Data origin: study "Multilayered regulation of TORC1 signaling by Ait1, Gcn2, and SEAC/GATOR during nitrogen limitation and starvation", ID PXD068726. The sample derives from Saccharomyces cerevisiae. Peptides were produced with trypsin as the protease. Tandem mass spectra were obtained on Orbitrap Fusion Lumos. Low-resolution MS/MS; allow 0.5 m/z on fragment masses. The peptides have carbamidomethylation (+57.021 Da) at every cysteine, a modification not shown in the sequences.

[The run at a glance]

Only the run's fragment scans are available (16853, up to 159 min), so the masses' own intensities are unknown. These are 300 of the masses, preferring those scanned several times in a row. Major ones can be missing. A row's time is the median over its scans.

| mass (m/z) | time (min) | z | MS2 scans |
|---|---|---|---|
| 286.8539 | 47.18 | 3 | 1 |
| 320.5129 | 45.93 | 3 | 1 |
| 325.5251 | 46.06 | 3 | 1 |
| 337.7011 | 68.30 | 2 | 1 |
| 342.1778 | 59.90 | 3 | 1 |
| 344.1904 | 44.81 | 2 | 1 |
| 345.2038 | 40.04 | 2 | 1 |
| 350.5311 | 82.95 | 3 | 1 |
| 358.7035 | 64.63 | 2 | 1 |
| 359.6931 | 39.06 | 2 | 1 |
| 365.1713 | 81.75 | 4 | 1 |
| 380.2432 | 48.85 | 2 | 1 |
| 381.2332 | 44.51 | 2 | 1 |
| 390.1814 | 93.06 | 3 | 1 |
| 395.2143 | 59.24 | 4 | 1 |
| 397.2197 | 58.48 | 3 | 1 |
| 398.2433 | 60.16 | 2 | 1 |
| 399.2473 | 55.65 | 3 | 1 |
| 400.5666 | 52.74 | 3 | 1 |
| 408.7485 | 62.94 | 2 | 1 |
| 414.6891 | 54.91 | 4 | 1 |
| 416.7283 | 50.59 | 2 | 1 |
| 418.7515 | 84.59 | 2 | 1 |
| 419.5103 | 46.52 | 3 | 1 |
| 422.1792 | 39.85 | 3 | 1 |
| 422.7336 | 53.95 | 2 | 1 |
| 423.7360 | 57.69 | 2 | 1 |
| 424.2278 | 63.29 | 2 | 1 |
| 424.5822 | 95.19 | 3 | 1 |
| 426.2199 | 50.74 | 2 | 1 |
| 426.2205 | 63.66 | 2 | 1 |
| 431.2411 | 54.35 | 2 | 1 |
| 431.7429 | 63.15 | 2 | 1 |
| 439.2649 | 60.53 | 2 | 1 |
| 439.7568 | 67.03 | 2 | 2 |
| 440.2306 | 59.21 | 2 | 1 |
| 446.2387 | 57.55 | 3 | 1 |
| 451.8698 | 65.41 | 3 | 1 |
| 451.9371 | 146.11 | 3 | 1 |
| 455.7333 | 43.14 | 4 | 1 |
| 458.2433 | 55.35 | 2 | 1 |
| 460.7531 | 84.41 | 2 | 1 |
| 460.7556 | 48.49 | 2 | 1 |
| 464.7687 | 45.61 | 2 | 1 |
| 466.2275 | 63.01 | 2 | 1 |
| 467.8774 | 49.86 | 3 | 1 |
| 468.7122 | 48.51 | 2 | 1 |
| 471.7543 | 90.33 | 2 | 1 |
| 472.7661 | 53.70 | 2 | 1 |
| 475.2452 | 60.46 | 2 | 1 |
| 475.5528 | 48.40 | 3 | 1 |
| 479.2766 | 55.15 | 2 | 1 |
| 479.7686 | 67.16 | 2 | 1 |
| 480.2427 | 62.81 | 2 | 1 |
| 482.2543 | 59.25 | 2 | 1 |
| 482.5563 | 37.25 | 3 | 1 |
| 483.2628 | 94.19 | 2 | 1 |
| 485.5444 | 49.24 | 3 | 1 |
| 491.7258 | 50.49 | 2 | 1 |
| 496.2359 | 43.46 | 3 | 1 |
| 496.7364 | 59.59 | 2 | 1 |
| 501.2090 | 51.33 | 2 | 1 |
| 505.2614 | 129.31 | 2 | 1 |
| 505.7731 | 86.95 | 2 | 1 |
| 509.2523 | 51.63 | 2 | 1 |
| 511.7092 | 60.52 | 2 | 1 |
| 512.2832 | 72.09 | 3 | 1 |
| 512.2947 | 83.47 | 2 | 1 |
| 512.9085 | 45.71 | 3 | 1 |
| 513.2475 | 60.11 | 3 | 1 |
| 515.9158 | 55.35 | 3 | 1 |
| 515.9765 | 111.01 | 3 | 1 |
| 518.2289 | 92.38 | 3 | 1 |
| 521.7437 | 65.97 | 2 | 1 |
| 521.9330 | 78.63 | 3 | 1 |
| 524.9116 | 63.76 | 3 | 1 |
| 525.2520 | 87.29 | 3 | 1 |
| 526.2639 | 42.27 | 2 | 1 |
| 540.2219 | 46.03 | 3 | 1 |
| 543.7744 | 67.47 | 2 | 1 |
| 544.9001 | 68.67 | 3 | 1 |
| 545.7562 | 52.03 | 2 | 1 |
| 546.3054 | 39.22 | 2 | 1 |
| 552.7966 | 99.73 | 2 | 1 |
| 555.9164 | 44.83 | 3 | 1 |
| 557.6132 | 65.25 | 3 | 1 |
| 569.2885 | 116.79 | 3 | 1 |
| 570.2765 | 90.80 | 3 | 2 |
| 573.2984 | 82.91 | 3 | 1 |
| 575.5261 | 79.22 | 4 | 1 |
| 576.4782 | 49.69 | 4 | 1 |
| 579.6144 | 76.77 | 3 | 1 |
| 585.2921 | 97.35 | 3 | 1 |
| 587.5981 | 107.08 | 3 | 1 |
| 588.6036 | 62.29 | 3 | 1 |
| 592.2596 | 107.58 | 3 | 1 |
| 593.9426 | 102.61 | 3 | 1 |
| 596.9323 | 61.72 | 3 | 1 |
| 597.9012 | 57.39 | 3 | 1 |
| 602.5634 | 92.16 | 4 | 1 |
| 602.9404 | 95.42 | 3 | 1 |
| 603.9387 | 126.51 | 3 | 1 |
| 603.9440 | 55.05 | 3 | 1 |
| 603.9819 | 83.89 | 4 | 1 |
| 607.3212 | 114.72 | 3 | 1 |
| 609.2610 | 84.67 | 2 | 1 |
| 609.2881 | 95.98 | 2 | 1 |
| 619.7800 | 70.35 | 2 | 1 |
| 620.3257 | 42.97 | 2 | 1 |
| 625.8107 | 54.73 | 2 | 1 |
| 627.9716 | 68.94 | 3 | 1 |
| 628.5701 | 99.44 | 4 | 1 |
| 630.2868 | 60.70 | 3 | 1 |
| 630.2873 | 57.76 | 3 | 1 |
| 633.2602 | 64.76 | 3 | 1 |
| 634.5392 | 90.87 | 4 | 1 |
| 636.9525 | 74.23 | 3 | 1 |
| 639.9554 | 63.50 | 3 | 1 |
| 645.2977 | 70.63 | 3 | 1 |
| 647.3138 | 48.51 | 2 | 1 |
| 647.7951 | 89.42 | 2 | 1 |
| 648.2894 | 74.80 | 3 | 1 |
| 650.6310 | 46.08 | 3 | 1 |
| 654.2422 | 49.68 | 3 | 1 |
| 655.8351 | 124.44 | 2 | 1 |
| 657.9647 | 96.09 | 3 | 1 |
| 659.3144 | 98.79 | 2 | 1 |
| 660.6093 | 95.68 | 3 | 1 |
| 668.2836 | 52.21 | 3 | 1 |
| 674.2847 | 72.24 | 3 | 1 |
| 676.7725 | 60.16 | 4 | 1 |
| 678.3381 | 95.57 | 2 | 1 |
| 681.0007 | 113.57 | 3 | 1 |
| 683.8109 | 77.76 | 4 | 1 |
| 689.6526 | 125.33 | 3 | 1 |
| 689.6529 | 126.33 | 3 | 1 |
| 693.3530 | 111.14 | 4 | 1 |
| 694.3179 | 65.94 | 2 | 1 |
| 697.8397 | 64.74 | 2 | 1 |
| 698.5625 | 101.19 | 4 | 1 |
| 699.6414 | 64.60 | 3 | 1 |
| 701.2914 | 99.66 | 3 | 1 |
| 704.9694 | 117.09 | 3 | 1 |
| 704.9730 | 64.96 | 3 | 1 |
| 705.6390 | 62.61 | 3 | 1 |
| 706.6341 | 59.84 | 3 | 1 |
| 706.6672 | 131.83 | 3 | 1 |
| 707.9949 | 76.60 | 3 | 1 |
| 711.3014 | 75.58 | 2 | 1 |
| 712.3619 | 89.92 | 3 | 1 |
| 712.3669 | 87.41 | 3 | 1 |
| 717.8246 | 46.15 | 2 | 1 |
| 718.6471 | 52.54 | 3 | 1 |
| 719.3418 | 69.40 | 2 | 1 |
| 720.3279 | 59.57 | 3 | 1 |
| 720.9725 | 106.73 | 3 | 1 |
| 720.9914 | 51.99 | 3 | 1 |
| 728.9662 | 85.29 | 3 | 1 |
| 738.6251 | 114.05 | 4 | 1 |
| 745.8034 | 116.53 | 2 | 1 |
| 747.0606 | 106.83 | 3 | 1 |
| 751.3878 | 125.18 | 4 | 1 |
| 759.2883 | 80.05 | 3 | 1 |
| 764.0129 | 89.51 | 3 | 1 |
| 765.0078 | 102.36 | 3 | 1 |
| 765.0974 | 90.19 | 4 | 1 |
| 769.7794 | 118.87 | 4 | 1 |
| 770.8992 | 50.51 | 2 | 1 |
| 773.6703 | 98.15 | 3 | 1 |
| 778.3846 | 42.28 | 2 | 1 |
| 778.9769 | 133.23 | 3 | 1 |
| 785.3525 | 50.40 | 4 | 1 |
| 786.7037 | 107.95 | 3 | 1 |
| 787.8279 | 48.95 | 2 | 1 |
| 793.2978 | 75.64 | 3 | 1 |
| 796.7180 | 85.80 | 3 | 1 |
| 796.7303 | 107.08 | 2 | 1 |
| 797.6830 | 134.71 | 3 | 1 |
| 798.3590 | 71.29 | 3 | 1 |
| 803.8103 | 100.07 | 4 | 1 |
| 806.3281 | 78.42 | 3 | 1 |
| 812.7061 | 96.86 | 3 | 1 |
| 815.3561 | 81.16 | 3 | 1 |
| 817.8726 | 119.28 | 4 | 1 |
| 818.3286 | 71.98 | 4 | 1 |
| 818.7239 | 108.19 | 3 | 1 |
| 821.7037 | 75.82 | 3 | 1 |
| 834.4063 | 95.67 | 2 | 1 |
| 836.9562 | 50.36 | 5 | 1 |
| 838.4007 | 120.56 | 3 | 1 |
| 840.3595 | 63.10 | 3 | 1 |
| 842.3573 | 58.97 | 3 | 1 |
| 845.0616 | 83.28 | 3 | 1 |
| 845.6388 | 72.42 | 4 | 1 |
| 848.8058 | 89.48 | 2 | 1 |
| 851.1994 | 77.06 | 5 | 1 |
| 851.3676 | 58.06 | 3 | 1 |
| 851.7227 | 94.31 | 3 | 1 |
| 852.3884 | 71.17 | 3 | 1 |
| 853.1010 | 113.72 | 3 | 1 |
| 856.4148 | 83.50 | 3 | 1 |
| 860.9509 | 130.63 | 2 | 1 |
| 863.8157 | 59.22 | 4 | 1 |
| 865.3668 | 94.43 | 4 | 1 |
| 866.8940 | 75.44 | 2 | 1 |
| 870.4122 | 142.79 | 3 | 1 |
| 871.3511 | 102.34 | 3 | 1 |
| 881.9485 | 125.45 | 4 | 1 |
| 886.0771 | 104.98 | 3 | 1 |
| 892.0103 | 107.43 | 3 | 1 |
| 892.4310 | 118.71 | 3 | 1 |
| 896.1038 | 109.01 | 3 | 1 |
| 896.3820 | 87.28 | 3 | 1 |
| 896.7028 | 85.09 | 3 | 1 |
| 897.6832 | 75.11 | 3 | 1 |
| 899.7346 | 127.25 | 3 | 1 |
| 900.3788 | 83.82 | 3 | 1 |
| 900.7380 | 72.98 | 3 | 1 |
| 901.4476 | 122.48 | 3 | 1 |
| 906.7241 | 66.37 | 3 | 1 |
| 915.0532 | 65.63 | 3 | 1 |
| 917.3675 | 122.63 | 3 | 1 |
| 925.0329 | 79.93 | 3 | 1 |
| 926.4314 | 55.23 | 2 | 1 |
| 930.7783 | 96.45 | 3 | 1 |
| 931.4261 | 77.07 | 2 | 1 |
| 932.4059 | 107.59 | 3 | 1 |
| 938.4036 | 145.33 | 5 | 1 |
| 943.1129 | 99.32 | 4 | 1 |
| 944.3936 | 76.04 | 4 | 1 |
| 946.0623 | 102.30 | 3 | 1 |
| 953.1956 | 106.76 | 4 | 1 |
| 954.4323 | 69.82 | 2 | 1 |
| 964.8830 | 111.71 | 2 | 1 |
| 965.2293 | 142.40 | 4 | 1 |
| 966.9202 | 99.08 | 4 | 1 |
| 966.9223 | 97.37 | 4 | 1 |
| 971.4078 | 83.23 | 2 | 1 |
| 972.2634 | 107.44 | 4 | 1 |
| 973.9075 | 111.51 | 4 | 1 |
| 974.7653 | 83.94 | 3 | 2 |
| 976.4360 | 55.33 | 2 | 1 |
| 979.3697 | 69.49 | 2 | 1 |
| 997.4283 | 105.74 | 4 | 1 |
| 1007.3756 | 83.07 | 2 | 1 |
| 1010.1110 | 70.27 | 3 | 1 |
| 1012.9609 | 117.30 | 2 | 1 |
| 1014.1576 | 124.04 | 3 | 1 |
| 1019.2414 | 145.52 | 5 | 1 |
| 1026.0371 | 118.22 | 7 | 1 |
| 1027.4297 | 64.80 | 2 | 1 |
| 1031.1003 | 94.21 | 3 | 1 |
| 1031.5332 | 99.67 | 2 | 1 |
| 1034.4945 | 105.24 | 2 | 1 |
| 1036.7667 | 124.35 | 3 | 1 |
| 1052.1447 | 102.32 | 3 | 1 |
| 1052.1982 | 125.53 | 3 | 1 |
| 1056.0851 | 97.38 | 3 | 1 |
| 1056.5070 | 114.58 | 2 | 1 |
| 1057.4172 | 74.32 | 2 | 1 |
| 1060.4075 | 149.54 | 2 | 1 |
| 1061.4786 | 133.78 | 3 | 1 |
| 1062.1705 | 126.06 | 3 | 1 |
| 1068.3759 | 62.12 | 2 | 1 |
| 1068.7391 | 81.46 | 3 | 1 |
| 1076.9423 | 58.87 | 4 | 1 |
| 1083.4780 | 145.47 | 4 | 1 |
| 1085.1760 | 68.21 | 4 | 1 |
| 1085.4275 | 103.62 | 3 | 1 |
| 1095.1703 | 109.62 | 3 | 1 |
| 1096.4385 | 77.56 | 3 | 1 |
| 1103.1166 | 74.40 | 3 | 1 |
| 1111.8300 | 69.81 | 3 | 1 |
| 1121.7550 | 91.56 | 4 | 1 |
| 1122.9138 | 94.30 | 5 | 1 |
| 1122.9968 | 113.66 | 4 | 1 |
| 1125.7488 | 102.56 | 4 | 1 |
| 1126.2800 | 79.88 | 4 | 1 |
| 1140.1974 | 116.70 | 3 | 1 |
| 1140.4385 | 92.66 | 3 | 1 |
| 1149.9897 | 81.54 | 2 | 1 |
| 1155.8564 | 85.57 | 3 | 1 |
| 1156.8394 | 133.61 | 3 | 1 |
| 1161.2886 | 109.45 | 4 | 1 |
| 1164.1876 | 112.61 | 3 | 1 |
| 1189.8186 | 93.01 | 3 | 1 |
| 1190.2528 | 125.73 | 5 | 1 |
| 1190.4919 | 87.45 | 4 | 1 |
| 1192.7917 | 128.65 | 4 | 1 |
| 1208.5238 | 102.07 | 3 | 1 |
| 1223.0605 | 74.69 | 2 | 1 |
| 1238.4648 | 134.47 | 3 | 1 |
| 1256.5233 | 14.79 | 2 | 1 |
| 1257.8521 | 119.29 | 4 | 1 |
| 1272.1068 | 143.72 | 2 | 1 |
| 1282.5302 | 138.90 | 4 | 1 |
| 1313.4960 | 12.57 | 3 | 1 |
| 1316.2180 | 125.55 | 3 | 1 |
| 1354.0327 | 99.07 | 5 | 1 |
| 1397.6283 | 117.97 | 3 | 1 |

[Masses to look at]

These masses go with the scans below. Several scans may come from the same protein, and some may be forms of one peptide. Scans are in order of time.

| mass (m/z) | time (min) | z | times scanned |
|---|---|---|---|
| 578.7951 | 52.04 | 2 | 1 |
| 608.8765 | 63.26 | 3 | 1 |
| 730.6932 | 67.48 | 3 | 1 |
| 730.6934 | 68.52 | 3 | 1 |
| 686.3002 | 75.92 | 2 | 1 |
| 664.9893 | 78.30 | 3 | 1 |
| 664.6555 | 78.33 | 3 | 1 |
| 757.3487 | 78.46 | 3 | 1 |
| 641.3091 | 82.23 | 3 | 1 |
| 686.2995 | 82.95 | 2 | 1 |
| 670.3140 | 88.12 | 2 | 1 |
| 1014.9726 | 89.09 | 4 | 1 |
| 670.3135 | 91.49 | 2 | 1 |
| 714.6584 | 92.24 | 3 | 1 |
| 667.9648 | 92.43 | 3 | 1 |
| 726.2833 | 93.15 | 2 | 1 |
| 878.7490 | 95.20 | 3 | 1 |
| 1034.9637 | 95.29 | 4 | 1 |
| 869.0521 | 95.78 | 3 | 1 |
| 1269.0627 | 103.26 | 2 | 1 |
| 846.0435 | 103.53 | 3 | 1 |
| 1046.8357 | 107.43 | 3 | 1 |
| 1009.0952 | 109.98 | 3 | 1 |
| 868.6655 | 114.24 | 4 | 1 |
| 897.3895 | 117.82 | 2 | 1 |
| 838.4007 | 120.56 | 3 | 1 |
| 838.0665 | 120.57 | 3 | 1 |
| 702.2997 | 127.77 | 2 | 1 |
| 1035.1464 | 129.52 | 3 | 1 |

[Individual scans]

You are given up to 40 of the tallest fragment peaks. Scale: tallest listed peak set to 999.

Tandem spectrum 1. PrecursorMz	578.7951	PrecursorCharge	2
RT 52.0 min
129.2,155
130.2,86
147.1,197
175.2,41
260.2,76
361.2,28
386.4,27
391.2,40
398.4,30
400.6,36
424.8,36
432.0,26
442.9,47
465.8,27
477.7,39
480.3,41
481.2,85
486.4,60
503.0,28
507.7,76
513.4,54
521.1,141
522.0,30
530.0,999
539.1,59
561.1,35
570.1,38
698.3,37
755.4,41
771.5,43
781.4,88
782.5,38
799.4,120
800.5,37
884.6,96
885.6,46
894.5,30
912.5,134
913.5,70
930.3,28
Fragment ions: no assignments
Interpretation: no reliable match

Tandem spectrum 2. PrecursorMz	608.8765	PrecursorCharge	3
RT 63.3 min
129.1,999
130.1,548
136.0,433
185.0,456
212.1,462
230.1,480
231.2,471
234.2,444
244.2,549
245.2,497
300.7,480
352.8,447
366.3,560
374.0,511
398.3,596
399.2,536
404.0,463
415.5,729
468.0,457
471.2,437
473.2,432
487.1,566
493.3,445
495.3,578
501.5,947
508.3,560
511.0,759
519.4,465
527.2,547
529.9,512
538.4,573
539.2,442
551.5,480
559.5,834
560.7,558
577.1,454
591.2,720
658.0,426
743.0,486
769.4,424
Fragment ions: 538.4 (y4); 244.2 (b2)
Interpretation: DKGS[+79.9663]DDDDDDEEFDK
Match confidence: high
Source protein: Ribosome quality control complex subunit 1 (RQC1, Q05468)

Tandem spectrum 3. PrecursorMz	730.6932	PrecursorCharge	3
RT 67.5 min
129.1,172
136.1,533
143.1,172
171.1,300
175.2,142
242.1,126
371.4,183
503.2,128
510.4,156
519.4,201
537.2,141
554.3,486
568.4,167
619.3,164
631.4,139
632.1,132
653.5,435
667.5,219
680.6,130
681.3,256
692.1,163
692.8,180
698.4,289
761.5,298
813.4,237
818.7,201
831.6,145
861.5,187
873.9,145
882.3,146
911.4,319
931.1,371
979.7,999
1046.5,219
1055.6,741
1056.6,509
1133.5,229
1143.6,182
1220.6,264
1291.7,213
Fragment ions: 175.2 (y1); 554.3 (y5); 667.5 (y6); 1055.6 (y10); 680.6 (y12^2); 503.2 (b5); 831.6 (b8); 568.4 (b10^2); 681.3 (b13^2); 631.4 (y12-98^2); 519.4 (b10-98^2); 632.1 (b13-98^2); 818.7 (b16-98^2); 129.1 (a1); 813.4 (b8-18 or y7-17); 698.4 (precursor-98^3); 136.1 (Y immonium); 1056.6 (y10 13C)
Interpretation: RGSTTTVQHS[+79.9663]PGAYIPPNAR
Match confidence: low
Alternatives: RGSTTT[+79.9663]VQHSPGAYIPPNAR - very low; RGS[+79.9663]TTTVQHSPGAYIPPNAR - very low
Source protein: Serine/threonine-protein kinase KSP1 (KSP1, P38691), if the peptide is right

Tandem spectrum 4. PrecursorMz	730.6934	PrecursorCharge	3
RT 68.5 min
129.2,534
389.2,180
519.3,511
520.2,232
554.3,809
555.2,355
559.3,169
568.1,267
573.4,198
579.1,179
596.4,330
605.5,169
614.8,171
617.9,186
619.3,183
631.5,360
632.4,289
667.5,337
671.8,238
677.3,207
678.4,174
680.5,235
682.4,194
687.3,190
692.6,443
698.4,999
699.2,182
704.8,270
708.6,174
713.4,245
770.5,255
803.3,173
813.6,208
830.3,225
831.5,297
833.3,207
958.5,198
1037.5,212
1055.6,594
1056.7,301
Fragment ions: 554.3 (y5); 667.5 (y6); 830.3 (y7); 958.5 (y9); 1055.6 (y10); 680.5 (y12^2); 831.5 (b8); 631.5 (y12-98^2); 1037.5 (b10-98); 519.3 (b10-98^2); 559.3 (b10-18^2); 596.4 (b12-98^2); 713.4 (b14-98^2); 129.2 (a1); 568.1 (b10^2 or b11-98^2); 698.4 (precursor-98^3); 555.2 (y5 13C); 1056.7 (y10 13C)
Interpretation: RGSTTTVQHS[+79.9663]PGAYIPPNAR
Match confidence: moderate
Alternatives: RGS[+79.9663]TTTVQHSPGAYIPPNAR - very low; RGSTT[+79.9663]TVQHSPGAYIPPNAR - very low; RGSTTT[+79.9663]VQHSPGAYIPPNAR - very low
Source protein: Serine/threonine-protein kinase KSP1 (KSP1, P38691)

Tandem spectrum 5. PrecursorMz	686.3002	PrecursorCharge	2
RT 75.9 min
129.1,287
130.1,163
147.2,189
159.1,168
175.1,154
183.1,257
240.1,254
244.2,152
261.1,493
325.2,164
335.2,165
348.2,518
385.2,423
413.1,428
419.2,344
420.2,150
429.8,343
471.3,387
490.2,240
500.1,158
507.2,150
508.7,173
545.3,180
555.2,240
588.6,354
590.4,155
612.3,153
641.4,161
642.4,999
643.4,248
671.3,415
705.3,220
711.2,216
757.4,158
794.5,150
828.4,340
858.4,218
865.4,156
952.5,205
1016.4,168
Fragment ions: 175.1 (y1); 335.2 (y2); 545.3 (y4); 642.4 (y5); 159.1 (b2); 711.2 (y6-98); 858.4 (y7-98); 429.8 (y7-98^2); 1016.4 (y9-98); 240.1 (b3-18); 643.4 (y5 13C)
Interpretation: ASVSAM[+15.9949]S[+79.9663]PPLCR
Match confidence: high
Source protein: Vacuolar basic amino acid transporter VSB1 (VSB1, P53273)

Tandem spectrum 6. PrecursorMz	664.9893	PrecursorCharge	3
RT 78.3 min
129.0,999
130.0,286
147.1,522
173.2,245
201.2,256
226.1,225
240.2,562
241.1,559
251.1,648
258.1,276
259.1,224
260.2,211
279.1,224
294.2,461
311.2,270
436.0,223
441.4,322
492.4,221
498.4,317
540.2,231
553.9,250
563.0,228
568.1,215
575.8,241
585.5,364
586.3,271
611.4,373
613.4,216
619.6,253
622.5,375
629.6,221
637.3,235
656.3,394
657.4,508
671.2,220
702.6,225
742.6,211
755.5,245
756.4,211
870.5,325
Fragment ions: 147.1 (y1); 294.2 (y2); 441.4 (y3); 585.5 (y5); 656.3 (y6); 755.5 (y7); 619.6 (b10^2); 129.0 (y1-18); 498.4 (y4 or b8^2)
Interpretation: KRSDVS[+79.9663]QNQNVASGFFK isolated at M+1
Match confidence: moderate
Alternatives: KRS[+79.9663]DVSQNQNVASGFFK isolated at M+1 - very low
Source protein: Serine/threonine-protein kinase KSP1 (KSP1, P38691)

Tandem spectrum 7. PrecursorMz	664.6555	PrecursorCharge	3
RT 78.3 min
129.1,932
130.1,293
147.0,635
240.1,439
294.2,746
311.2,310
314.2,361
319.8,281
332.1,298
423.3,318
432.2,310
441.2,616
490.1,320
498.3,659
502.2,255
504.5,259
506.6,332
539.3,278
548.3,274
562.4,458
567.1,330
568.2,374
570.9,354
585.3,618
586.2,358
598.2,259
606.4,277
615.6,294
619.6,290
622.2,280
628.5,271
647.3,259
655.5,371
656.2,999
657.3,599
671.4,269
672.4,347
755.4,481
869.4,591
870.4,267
Fragment ions: 147.0 (y1); 294.2 (y2); 441.2 (y3); 585.3 (y5); 656.2 (y6); 755.4 (y7); 869.4 (y8); 622.2 (y16^3); 562.4 (b9^2); 567.1 (b15^3); 129.1 (y1-18); 423.3 (y3-18); 655.5 (b12-98^2); 498.3 (y4 or b8^2); 619.6 (b10^2 or b11-98^2); 870.4 (y8 13C)
Interpretation: KRSDVS[+79.9663]QNQNVASGFFK
Match confidence: moderate
Alternatives: KRS[+79.9663]DVSQNQNVASGFFK - very low
Source protein: Serine/threonine-protein kinase KSP1 (KSP1, P38691)

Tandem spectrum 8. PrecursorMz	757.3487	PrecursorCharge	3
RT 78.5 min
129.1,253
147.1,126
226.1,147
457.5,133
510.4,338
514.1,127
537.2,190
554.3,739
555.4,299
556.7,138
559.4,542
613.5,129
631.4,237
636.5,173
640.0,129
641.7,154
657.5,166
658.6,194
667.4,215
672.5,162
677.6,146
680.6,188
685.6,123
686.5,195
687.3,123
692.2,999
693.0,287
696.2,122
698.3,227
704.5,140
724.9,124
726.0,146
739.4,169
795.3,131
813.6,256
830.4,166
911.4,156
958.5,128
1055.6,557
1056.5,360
Fragment ions: 554.3 (y5); 667.4 (y6); 830.4 (y7); 958.5 (y9); 1055.6 (y10); 680.6 (y12^2); 686.5 (y18^3); 911.4 (b8); 685.6 (b12^2); 457.5 (b12^3); 537.2 (y5-17); 631.4 (y12-98^2); 559.4 (b10-98^2); 636.5 (b12-98^2); 129.1 (a1); 724.9 (precursor-98^3); 555.4 (y5 13C); 1056.5 (y10 13C)
Interpretation: RGS[+79.9663]TTTVQHS[+79.9663]PGAYIPPNAR
Match confidence: very low
Alternatives: RGSTT[+79.9663]TVQHS[+79.9663]PGAYIPPNAR - very low; RGST[+79.9663]TTVQHS[+79.9663]PGAYIPPNAR - very low; RGSTTT[+79.9663]VQHS[+79.9663]PGAYIPPNAR - very low
Source protein: Serine/threonine-protein kinase KSP1 (KSP1, P38691)

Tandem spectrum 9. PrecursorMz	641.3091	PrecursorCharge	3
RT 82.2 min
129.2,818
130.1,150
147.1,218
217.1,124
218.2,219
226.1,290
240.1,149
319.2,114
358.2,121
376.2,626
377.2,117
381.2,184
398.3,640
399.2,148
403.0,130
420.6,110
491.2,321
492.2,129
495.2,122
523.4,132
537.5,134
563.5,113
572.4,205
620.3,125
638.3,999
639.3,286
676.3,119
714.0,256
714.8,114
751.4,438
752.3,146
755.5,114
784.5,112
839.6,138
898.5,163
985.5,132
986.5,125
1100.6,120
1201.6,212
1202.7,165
Fragment ions: 147.1 (y1); 218.2 (y2); 319.2 (y3); 376.2 (y4); 491.2 (y5); 638.3 (y6); 751.4 (y7); 898.5 (y8); 985.5 (y9); 1100.6 (y10); 1201.6 (y11); 714.0 (y13^2); 129.2 (y1-18); 358.2 (y4-18); 620.3 (y6-18); 755.5 (y14-98^2); 240.1 (b2-18); 398.3 (b4-98); 495.2 (b5-98); 537.5 (b10-98^2); 839.6 (b16-98^2); 377.2 (y4 13C); 399.2 (b4-98 13C); 492.2 (y5 13C); 639.3 (y6 13C); 752.3 (y7 13C); 1202.7 (y11 13C)
Interpretation: KEGT[+79.9663]PKTDSFIFDGTAK
Match confidence: very high
Source protein: Mediator of RNA polymerase II transcription subunit 4 (MED4, Q12343)

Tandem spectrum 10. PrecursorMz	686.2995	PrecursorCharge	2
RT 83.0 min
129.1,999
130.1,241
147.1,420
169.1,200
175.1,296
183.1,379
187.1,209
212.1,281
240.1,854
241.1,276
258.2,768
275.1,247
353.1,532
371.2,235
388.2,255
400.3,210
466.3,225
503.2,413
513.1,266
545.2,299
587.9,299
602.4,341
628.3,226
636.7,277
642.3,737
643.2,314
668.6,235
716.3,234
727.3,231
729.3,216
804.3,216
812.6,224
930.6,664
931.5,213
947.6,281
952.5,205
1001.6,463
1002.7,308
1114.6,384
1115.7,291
Fragment ions: 175.1 (y1); 642.3 (y5); 947.6 (y8); 1114.6 (y9); 258.2 (b3); 240.1 (b3-18); 545.2 (y4 or b6-98); 729.3 (b8-98 or y6); 1115.7 (y9 13C)
Interpretation: ASVS[+79.9663]AM[+15.9949]SPPLCR
Match confidence: moderate
Alternatives: ASVSAM[+15.9949]S[+79.9663]PPLCR - very low
Source protein: Vacuolar basic amino acid transporter VSB1 (VSB1, P53273)

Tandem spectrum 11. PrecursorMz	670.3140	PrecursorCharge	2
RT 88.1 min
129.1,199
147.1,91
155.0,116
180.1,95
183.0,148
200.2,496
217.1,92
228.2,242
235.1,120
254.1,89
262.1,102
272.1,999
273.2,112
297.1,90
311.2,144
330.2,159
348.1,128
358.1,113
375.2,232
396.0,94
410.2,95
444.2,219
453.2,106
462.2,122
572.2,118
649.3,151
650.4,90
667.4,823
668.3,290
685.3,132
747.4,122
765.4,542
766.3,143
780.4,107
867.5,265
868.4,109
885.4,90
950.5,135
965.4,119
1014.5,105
Fragment ions: 272.1 (y2); 453.2 (y3); 668.3 (y5); 765.4 (y6); 965.4 (y8); 228.2 (b2); 375.2 (b3); 462.2 (b4); 254.1 (y2-18); 667.4 (y6-98); 747.4 (y6-18); 780.4 (y7-98); 867.5 (y8-98); 1014.5 (y9-98); 358.1 (b3-17); 444.2 (b4-18); 200.2 (a2); 766.3 (y6 13C); 868.4 (y8-98 13C)
Interpretation: NLM[+15.9949]SLPTNT[+79.9663]PR
Match confidence: high
Source protein: Vacuolar basic amino acid transporter VSB1 (VSB1, P53273)

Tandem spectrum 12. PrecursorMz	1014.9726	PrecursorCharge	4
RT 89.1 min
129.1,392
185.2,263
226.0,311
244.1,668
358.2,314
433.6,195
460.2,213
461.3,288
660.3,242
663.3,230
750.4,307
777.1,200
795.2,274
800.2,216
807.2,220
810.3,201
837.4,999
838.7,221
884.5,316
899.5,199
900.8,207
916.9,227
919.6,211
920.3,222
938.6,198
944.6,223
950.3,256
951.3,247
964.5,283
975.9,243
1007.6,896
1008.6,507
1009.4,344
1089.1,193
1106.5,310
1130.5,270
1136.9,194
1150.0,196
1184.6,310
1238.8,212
Fragment ions: 461.3 (y4); 663.3 (y6); 750.4 (y7); 837.4 (y8); 1007.6 (y10); 1106.5 (y11); 1184.6 (y32^3); 244.1 (b2); 358.2 (b3); 1130.5 (b10); 129.1 (y1-18); 226.0 (b2-18); 1008.6 (y10 13C)
Interpretation: ENNFQDGEVPHRDMPTESNKS[+79.9663]INETVGLSSTTNTVK isolated at M+1
Match confidence: very low
Alternatives: ENNFQDGEVPHRDMPTES[+79.9663]NKSINETVGLSSTTNTVK isolated at M+1 - very low; ENNFQDGEVPHRDMPT[+79.9663]ESNKSINETVGLSSTTNTVK isolated at M+1 - very low; ENNFQDGEVPHRDMPTESNKSINET[+79.9663]VGLSSTTNTVK isolated at M+1 - very low
Source protein: m7GpppN-mRNA hydrolase (DCP2, P53550)

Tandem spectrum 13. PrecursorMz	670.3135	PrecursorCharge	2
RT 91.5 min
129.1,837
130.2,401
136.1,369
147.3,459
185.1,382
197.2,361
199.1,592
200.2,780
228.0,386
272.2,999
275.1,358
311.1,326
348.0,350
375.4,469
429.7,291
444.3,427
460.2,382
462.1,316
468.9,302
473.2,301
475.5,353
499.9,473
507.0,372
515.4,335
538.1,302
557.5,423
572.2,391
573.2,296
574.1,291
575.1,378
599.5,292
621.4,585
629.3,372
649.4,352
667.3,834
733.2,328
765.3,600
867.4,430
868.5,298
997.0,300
Same precursor as scan 11, but 3 min later. Recurring here: scan 11's b2, b4, y2 and y6.
Fragment ions: 272.2 (y2); 765.3 (y6); 228.0 (b2); 462.1 (b4); 575.1 (b5); 667.3 (y6-98); 867.4 (y8-98); 200.2 (a2); 621.4 (precursor-98^2); 868.5 (y8-98 13C)
Interpretation: NLM[+15.9949]SLPTNT[+79.9663]PR
Match confidence: moderate
Alternatives: NLM[+15.9949]SLPT[+79.9663]NTPR - very low
Source protein: Vacuolar basic amino acid transporter VSB1 (VSB1, P53273)

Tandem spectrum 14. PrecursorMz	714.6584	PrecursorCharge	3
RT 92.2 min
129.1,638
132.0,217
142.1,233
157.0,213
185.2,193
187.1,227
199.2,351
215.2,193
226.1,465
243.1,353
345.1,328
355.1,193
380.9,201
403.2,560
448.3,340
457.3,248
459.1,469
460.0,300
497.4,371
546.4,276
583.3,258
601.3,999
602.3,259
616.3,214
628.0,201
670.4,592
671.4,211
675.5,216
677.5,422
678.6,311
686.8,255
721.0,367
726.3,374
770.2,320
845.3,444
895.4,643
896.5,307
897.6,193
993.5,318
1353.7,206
Fragment ions: 403.2 (y3); 601.3 (y5); 993.5 (y8); 497.4 (y8^2); 726.3 (y12^2); 770.2 (y13^2); 215.2 (b2); 457.3 (b4); 157.0 (y1-18); 583.3 (y5-18); 670.4 (y6-98); 895.4 (y8-98); 1353.7 (y12-98); 721.0 (y13-98^2); 187.1 (a2); 602.3 (y5 13C); 671.4 (y6-98 13C)
Interpretation: LTNQFSPMDDPKS[+79.9663]PTPMR
Match confidence: high
Alternatives: LTNQFSPMDDPKSPT[+79.9663]PMR - very low
Source protein: Nuclear fusion protein BIK1 (BIK1, P11709)

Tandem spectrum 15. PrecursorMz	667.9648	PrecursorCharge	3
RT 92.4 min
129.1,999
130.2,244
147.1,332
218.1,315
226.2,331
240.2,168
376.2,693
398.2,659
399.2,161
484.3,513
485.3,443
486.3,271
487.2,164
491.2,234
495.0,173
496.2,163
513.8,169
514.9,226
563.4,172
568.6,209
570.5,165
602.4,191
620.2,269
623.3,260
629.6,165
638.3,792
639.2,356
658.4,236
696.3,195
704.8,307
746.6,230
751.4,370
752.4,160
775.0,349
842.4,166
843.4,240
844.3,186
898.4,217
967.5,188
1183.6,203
Relative to scan 9, the neutral mass is about 79.97 Da heavier. The peaks in common include scan 9's y1, y2, y4, y5, y6, y7 and y8.
Fragment ions: 147.1 (y1); 218.1 (y2); 376.2 (y4); 491.2 (y5); 638.3 (y6); 751.4 (y7); 898.4 (y8); 563.4 (y14^3); 842.4 (b14^2); 129.1 (y1-18); 620.2 (y6-18); 967.5 (y9-98); 484.3 (y9-98^2); 696.3 (y12-18^2); 704.8 (y13-98^2); 398.2 (b4-98); 623.3 (b6-98); 399.2 (b4-98 13C); 639.2 (y6 13C); 752.4 (y7 13C)
Interpretation: KEGT[+79.9663]PKTDS[+79.9663]FIFDGTAK
Match confidence: moderate
Alternatives: KEGT[+79.9663]PKT[+79.9663]DSFIFDGTAK - very low; KEGTPKT[+79.9663]DS[+79.9663]FIFDGTAK - very low
Source protein: Mediator of RNA polymerase II transcription subunit 4 (MED4, Q12343)

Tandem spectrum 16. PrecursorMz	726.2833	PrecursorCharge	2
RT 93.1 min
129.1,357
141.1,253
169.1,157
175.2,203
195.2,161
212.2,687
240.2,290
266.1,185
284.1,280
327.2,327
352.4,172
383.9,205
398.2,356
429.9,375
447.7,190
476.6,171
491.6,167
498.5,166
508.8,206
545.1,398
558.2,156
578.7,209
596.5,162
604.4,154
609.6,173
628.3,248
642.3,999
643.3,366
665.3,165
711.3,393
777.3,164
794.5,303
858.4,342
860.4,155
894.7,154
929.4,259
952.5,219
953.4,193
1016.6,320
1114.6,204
Fragment ions: 175.2 (y1); 642.3 (y5); 1114.6 (y9); 711.3 (y6-98); 858.4 (y7-98); 429.9 (y7-98^2); 929.4 (y8-98); 1016.6 (y9-98); 508.8 (y9-98^2); 141.1 (b2-98); 240.2 (b3-98); 327.2 (b4-98); 398.2 (b5-98); 545.1 (y4 or b6-98); 558.2 (y9^2 or y10-98^2)
Interpretation: AS[+79.9663]VSAM[+15.9949]S[+79.9663]PPLCR
Match confidence: very high
Source protein: Vacuolar basic amino acid transporter VSB1 (VSB1, P53273)

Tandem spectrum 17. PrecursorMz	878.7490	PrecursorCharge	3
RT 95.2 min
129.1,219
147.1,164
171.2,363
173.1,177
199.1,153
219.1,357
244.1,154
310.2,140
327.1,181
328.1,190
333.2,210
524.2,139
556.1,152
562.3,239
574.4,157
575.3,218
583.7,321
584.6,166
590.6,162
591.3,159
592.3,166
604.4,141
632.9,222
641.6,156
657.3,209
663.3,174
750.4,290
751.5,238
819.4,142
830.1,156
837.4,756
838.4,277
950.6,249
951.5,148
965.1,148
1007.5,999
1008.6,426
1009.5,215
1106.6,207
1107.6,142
Fragment ions: 147.1 (y1); 562.3 (y5); 663.3 (y6); 750.4 (y7); 837.4 (y8); 950.6 (y9); 1007.5 (y10); 1106.6 (y11); 604.4 (y12^2); 592.3 (b10^2); 129.1 (y1-18); 819.4 (y8-18); 556.1 (b5-18); 219.1 (a2); 838.4 (y8 13C); 951.5 (y9 13C); 1008.6 (y10 13C); 1107.6 (y11 13C)
Interpretation: DMPTESNKS[+79.9663]INETVGLSSTTNTVK isolated at M+1
Match confidence: very low
Alternatives: DMPTES[+79.9663]NKSINETVGLSSTTNTVK isolated at M+1 - very low; DMPT[+79.9663]ESNKSINETVGLSSTTNTVK isolated at M+1 - very low
Source protein: m7GpppN-mRNA hydrolase (DCP2, P53550)

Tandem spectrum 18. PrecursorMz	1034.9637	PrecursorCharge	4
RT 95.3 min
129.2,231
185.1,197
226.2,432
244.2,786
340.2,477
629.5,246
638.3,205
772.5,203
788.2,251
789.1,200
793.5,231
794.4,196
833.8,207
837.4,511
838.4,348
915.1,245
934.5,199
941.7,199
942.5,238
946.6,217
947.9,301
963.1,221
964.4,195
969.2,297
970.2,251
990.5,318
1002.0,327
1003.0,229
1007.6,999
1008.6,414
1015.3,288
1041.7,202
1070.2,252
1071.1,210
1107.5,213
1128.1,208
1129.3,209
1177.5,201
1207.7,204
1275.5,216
Fragment ions: 837.4 (y8); 1007.6 (y10); 1207.7 (y12); 244.2 (b2); 129.2 (y1-18); 226.2 (b2-18); 340.2 (b3-18); 934.5 (b8 or b16^2); 838.4 (y8 13C); 1008.6 (y10 13C)
Interpretation: ENNFQDGEVPHRDMPTES[+79.9663]NKS[+79.9663]INETVGLSSTTNTVK isolated at M+1
Match confidence: very low
Alternatives: ENNFQDGEVPHRDMPT[+79.9663]ESNKS[+79.9663]INETVGLSSTTNTVK isolated at M+1 - very low; ENNFQDGEVPHRDMPT[+79.9663]ES[+79.9663]NKSINETVGLSSTTNTVK isolated at M+1 - very low; ENNFQDGEVPHRDMPTESNKS[+79.9663]INET[+79.9663]VGLSSTTNTVK isolated at M+1 - very low
Source protein: m7GpppN-mRNA hydrolase (DCP2, P53550), if the peptide is right

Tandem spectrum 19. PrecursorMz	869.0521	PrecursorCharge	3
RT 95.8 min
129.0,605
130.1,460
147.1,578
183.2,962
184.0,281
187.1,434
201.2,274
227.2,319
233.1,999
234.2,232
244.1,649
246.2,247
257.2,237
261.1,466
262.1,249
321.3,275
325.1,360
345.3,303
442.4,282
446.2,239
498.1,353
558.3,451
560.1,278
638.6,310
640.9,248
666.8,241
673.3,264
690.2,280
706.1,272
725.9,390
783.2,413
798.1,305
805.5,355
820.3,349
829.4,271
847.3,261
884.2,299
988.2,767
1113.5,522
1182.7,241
Fragment ions: no assignments
Interpretation: unidentified

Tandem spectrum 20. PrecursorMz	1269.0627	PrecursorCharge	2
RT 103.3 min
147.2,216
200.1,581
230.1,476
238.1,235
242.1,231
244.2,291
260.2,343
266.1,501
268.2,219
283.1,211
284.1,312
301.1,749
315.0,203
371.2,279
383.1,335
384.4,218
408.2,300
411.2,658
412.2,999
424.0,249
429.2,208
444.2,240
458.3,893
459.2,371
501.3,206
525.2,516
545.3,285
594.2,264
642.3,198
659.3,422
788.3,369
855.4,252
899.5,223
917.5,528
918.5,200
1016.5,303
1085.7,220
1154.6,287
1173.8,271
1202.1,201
Fragment ions: 147.2 (y1); 260.2 (y2); 458.3 (y4); 545.3 (y5); 659.3 (y6); 788.3 (y7); 917.5 (y8); 1016.5 (y9); 230.1 (b2); 301.1 (b3); 429.2 (b4); 242.1 (y2-18); 642.3 (y6-17); 283.1 (b3-18); 284.1 (b3-17); 411.2 (b4-18); 412.2 (b4-17); 525.2 (b5-17); 855.4 (b8-17); 459.2 (y4 13C); 918.5 (y8 13C)
Interpretation: QTAQLSNEFCSSS[+79.9663]VEENSPTIK isolated at M+1
Match confidence: very low
Alternatives: QTAQLSNEFCS[+79.9663]SSVEENSPTIK isolated at M+1 - very low; QTAQLSNEFCSS[+79.9663]SVEENSPTIK isolated at M+1 - very low
Source protein: Vacuolar basic amino acid transporter VSB1 (VSB1, P53273)

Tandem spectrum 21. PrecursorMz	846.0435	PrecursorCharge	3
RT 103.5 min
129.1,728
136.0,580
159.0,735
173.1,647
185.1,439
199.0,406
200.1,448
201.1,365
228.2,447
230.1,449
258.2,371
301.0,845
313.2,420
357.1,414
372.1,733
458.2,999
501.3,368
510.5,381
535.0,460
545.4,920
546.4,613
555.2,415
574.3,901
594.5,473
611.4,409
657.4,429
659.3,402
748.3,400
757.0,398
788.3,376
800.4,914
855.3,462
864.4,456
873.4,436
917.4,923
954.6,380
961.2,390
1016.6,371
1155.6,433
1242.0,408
Fragment ions: 458.2 (y4); 545.4 (y5); 659.3 (y6); 788.3 (y7); 917.4 (y8); 1016.6 (y9); 954.6 (y16^2); 230.1 (b2); 301.0 (b3); 129.1 (y1-18)
Interpretation: QTAQLSNEFCS[+79.9663]SSVEENSPTIK
Match confidence: very low
Alternatives: QTAQLSNEFCSS[+79.9663]SVEENSPTIK - very low; QTAQLSNEFCSSS[+79.9663]VEENSPTIK - very low; QTAQLS[+79.9663]NEFCSSSVEENSPTIK - very low
Source protein: Vacuolar basic amino acid transporter VSB1 (VSB1, P53273)

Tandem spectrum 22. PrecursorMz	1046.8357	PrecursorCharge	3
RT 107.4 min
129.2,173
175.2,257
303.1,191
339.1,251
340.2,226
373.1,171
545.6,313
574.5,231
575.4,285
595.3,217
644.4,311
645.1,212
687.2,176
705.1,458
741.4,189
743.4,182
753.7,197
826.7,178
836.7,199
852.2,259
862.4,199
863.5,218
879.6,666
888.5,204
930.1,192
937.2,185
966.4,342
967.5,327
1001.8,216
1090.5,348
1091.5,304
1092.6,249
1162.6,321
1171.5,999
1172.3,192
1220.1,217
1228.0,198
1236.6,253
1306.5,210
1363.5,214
Fragment ions: 175.2 (y1); 644.4 (y10^2); 1171.5 (y20^2); 1220.1 (y21^2); 1363.5 (y24^2); 1090.5 (b21^2); 879.6 (y16-98^2); 937.2 (y17-98^2); 1001.8 (y18-98^2); 1162.6 (y20-18^2); 1228.0 (y22-98^2); 743.4 (b14-18^2)
Interpretation: GLQNSSLPELEDGYAGGYQSLRPS[+79.9663]HNLR
Match confidence: high
Source protein: Vacuolar basic amino acid transporter VSB1 (VSB1, P53273)

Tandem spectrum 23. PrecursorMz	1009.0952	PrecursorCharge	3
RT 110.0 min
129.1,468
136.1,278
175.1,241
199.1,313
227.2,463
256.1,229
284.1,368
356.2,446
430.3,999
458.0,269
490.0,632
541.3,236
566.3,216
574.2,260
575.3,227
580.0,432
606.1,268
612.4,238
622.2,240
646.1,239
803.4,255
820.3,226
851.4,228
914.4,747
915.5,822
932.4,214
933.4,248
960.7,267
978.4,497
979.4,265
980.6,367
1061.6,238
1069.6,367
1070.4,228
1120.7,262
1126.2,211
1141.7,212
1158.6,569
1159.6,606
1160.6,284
Fragment ions: 430.3 (y3); 803.4 (y7); 932.4 (y8); 1061.6 (y9); 1158.6 (y10); 580.0 (y10^2); 574.2 (b5); 129.1 (y1-18); 541.3 (y4-17); 851.4 (b7-18); 820.3 (b15-98^2); 933.4 (b17-98^2); 1141.7 (b21-98^2)
Interpretation: TKNDDT[+79.9663]NEEGFFTASEPEEASSQPWK isolated at M+1
Match confidence: very low
Alternatives: TKNDDTNEEGFFT[+79.9663]ASEPEEASSQPWK isolated at M+1 - very low; TKNDDTNEEGFFTAS[+79.9663]EPEEASSQPWK isolated at M+1 - very low; T[+79.9663]KNDDTNEEGFFTASEPEEASSQPWK isolated at M+1 - very low
Source protein: Ribosome quality control complex subunit 1 (RQC1, Q05468)

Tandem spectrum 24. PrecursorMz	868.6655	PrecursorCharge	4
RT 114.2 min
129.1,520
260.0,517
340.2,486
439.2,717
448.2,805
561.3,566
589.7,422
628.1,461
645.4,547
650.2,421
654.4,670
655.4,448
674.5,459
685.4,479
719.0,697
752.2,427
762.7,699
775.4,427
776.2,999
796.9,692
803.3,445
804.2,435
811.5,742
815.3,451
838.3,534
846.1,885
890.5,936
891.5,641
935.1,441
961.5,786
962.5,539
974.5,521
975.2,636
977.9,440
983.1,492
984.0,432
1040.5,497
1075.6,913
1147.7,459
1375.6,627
Fragment ions: 260.0 (y2); 448.2 (y4); 561.3 (y5); 674.5 (y6); 803.3 (y7); 890.5 (y8); 961.5 (y9); 1075.6 (y10); 1375.6 (y13); 1147.7 (y22^2); 752.2 (b6); 589.7 (b10^2); 719.0 (b12^2); 811.5 (b14^2); 340.2 (b3-98); 439.2 (b4-98); 129.1 (a1 or y1-18); 654.4 (b11^2 or b6-98); 776.2 (b21^3 or b13^2); 891.5 (y8 13C); 962.5 (y9 13C)
Interpretation: RNS[+79.9663]VSKPQNSEENASTSSINDANASELLGMLK
Match confidence: moderate
Alternatives: RNSVS[+79.9663]KPQNSEENASTSSINDANASELLGMLK - very low; RNSVSKPQNS[+79.9663]EENASTSSINDANASELLGMLK - very low
Source protein: m7GpppN-mRNA hydrolase (DCP2, P53550)

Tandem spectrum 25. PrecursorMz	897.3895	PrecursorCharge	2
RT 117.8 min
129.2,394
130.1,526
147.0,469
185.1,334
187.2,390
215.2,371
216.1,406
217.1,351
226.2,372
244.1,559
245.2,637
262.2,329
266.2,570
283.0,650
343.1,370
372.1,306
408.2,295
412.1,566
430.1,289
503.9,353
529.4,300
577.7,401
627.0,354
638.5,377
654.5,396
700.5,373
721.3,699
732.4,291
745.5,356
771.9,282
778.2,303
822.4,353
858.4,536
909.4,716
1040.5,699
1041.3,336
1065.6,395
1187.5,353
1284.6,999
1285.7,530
Fragment ions: 262.2 (y2); 721.3 (y6); 822.4 (y7); 909.4 (y8); 1040.5 (y9); 1187.5 (y10); 1284.6 (y11); 412.1 (b4-98 or y7^2); 1041.3 (y9 13C); 1285.7 (y11 13C)
Interpretation: S[+79.9663]VNEPFMSTPNTFSR
Match confidence: very high
Source protein: Protein SPT23 (SPT23, P35210)

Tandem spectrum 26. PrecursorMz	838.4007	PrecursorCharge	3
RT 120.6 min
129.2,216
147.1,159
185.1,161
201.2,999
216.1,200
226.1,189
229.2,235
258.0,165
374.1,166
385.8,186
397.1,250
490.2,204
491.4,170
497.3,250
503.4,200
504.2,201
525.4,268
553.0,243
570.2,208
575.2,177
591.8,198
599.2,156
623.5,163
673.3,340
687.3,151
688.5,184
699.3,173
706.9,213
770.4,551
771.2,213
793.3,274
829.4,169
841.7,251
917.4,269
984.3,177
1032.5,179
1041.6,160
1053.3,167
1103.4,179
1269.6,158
Fragment ions: 147.1 (y1); 374.1 (y4); 503.4 (y5); 673.3 (y7); 770.4 (y8); 385.8 (y8^2); 917.4 (y9); 1032.5 (y10); 1103.4 (y11); 229.2 (b2); 129.2 (y1-18); 599.2 (y6-17); 201.2 (a2); 771.2 (y8 13C)
Interpretation: DISES[+79.9663]PERTVSQADFPGLEGVAK isolated at M+1
Match confidence: low
Alternatives: DIS[+79.9663]ESPERTVSQADFPGLEGVAK isolated at M+1 - very low; DISESPERTVS[+79.9663]QADFPGLEGVAK isolated at M+1 - very low; DISESPERT[+79.9663]VSQADFPGLEGVAK isolated at M+1 - very low
Source protein: Threonine--tRNA ligase, cytoplasmic (THS1, P04801)

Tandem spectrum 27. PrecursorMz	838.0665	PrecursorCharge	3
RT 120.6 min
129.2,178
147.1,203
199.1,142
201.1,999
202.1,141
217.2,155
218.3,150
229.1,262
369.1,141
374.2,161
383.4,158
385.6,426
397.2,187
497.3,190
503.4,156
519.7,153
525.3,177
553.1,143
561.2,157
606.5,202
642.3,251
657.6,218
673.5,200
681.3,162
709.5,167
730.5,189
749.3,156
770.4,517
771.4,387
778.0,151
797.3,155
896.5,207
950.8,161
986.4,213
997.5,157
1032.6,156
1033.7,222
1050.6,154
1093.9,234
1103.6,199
Fragment ions: 147.1 (y1); 374.2 (y4); 503.4 (y5); 673.5 (y7); 770.4 (y8); 385.6 (y8^2); 1032.6 (y10); 1103.6 (y11); 709.5 (y14^2); 950.8 (y18^2); 229.1 (b2); 129.2 (y1-18); 1093.9 (y21-98^2); 896.5 (b8-98); 997.5 (b9-98); 749.3 (b14-98^2); 201.1 (a2)
Interpretation: DISES[+79.9663]PERTVSQADFPGLEGVAK
Match confidence: moderate
Alternatives: DIS[+79.9663]ESPERTVSQADFPGLEGVAK - very low
Source protein: Threonine--tRNA ligase, cytoplasmic (THS1, P04801)

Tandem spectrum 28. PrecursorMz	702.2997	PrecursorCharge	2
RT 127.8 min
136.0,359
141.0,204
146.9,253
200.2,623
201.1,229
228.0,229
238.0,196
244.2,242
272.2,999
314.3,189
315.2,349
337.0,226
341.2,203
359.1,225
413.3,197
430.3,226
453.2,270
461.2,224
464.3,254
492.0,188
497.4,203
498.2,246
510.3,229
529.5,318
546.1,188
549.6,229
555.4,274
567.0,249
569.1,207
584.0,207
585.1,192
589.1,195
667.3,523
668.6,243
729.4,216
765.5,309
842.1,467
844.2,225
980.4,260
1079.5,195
Against scan 11, the neutral mass is about 63.97 Da heavier. Shared peaks include that scan's b2, y2, y3 and y6.
Fragment ions: 272.2 (y2); 453.2 (y3); 567.0 (y4); 765.5 (y6); 228.0 (b2); 359.1 (b3); 667.3 (y6-98); 341.2 (b3-18); 200.2 (a2); 498.2 (a4)
Interpretation: NLMS[+79.9663]LPTNT[+79.9663]PR
Match confidence: high
Source protein: Vacuolar basic amino acid transporter VSB1 (VSB1, P53273)

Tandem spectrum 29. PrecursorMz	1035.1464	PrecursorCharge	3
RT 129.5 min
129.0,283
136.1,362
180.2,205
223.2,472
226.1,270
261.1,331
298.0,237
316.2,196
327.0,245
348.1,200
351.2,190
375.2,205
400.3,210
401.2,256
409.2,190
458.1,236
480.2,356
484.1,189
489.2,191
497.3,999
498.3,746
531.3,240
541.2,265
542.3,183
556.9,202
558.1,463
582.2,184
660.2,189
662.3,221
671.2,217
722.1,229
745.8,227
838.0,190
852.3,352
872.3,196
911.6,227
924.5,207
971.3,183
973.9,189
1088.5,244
Fragment ions: 261.1 (y2); 348.1 (y3); 558.1 (y5); 400.3 (y7^2); 1088.5 (y10); 129.0 (y1-18); 541.2 (y5-17); 223.2 (a2); 671.2 (y6 or b6-18); 136.1 (Y immonium)
Interpretation: SYM[+15.9949]SGFFTGGNS[+79.9663]PMINNLSDSKLPISNK isolated at M+1
Match confidence: very low
Alternatives: SYMSGFFTGGNS[+79.9663]PM[+15.9949]INNLSDSKLPISNK isolated at M+1 - very low; SYM[+15.9949]SGFFTGGNSPMINNLS[+79.9663]DSKLPISNK isolated at M+1 - very low; SYM[+15.9949]SGFFTGGNSPMINNLSDS[+79.9663]KLPISNK isolated at M+1 - very low
Source protein: Vacuolar basic amino acid transporter VSB1 (VSB1, P53273), if the peptide is right

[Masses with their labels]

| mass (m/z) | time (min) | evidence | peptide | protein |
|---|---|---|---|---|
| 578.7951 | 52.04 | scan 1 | no label | - |
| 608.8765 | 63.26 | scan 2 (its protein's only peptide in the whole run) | DKGS[+79.9663]DDDDDDEEFDK | RQC1 (rests on one peptide) |
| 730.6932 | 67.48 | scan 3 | RGSTTTVQHS[+79.9663]PGAYIPPNAR (uncertain) | KSP1, if the peptide is right |
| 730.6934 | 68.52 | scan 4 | RGSTTTVQHS[+79.9663]PGAYIPPNAR (site uncertain) | KSP1 |
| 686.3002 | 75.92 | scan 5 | ASVSAM[+15.9949]S[+79.9663]PPLCR | VSB1 |
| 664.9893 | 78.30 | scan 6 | KRSDVS[+79.9663]QNQNVASGFFK isolated at M+1 (site uncertain) | KSP1 |
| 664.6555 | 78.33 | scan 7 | KRSDVS[+79.9663]QNQNVASGFFK (site uncertain) | KSP1 |
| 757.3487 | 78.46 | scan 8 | RGS[+79.9663]TTTVQHS[+79.9663]PGAYIPPNAR (site uncertain) | KSP1 |
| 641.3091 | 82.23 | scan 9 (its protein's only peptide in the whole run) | KEGT[+79.9663]PKTDSFIFDGTAK | MED4 (rests on one peptide) |
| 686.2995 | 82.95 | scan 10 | ASVS[+79.9663]AM[+15.9949]SPPLCR (site uncertain) | VSB1 |
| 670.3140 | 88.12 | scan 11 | NLM[+15.9949]SLPTNT[+79.9663]PR | VSB1 |
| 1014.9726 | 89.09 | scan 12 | ENNFQDGEVPHRDMPTESNKS[+79.9663]INETVGLSSTTNTVK isolated at M+1 (site uncertain) | DCP2 |
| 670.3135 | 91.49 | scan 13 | NLM[+15.9949]SLPTNT[+79.9663]PR (site uncertain) | VSB1 |
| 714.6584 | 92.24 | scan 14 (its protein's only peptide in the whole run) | LTNQFSPMDDPKS[+79.9663]PTPMR (site uncertain) | BIK1 (rests on one peptide) |
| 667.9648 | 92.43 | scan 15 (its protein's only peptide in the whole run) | KEGT[+79.9663]PKTDS[+79.9663]FIFDGTAK (site uncertain) | MED4 (rests on one peptide) |
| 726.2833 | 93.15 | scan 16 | AS[+79.9663]VSAM[+15.9949]S[+79.9663]PPLCR | VSB1 |
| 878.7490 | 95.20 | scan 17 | DMPTESNKS[+79.9663]INETVGLSSTTNTVK isolated at M+1 (site uncertain) | DCP2 |
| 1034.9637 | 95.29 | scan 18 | ENNFQDGEVPHRDMPTES[+79.9663]NKS[+79.9663]INETVGLSSTTNTVK isolated at M+1 (only a guess) | DCP2, if the peptide is right |
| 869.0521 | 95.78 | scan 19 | no label | - |
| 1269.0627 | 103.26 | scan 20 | QTAQLSNEFCSSS[+79.9663]VEENSPTIK isolated at M+1 (site uncertain) | VSB1 |
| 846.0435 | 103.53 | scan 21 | QTAQLSNEFCS[+79.9663]SSVEENSPTIK (site uncertain) | VSB1 |
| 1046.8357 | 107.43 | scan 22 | GLQNSSLPELEDGYAGGYQSLRPS[+79.9663]HNLR | VSB1 |
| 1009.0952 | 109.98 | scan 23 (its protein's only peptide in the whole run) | TKNDDT[+79.9663]NEEGFFTASEPEEASSQPWK isolated at M+1 (site uncertain) | RQC1 (rests on one peptide) |
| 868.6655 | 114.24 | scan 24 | RNS[+79.9663]VSKPQNSEENASTSSINDANASELLGMLK (site uncertain) | DCP2 |
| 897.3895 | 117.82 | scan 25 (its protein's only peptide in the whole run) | S[+79.9663]VNEPFMSTPNTFSR | SPT23 (rests on one peptide) |
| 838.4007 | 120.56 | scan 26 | DISES[+79.9663]PERTVSQADFPGLEGVAK isolated at M+1 (site uncertain) | THS1 |
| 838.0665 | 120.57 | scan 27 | DISES[+79.9663]PERTVSQADFPGLEGVAK (site uncertain) | THS1 |
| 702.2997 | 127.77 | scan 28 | NLMS[+79.9663]LPTNT[+79.9663]PR | VSB1 |
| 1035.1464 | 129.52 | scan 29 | SYM[+15.9949]SGFFTGGNS[+79.9663]PMINNLSDSKLPISNK isolated at M+1 (only a guess) | VSB1, if the peptide is right |

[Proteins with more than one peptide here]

- Scans 2 and 23: 2 peptides of Ribosome quality control complex subunit 1 (RQC1, Q05468). These scans cover residues 116-130 and 146-171 of its 723 residues.
- Scans 4, 6, 7 and 8: 2 peptides of Serine/threonine-protein kinase KSP1 (KSP1, P38691). These scans cover residues 414-430 and 622-641 of its 1029 residues. Scan 3 may belong here too.
- Scans 5, 10, 11, 13, 16, 20, 21, 22 and 28: 4 peptides of Vacuolar basic amino acid transporter VSB1 (VSB1, P53273). These scans cover residues 36-47, 90-111, 162-189 and 839-849 of its 1036 residues. Scan 29 may belong here too.
- Scans 12, 17 and 24: 3 peptides of m7GpppN-mRNA hydrolase (DCP2, P53550). These scans cover residues 662-697 and 769-800 of its 970 residues. Scan 18 may belong here too.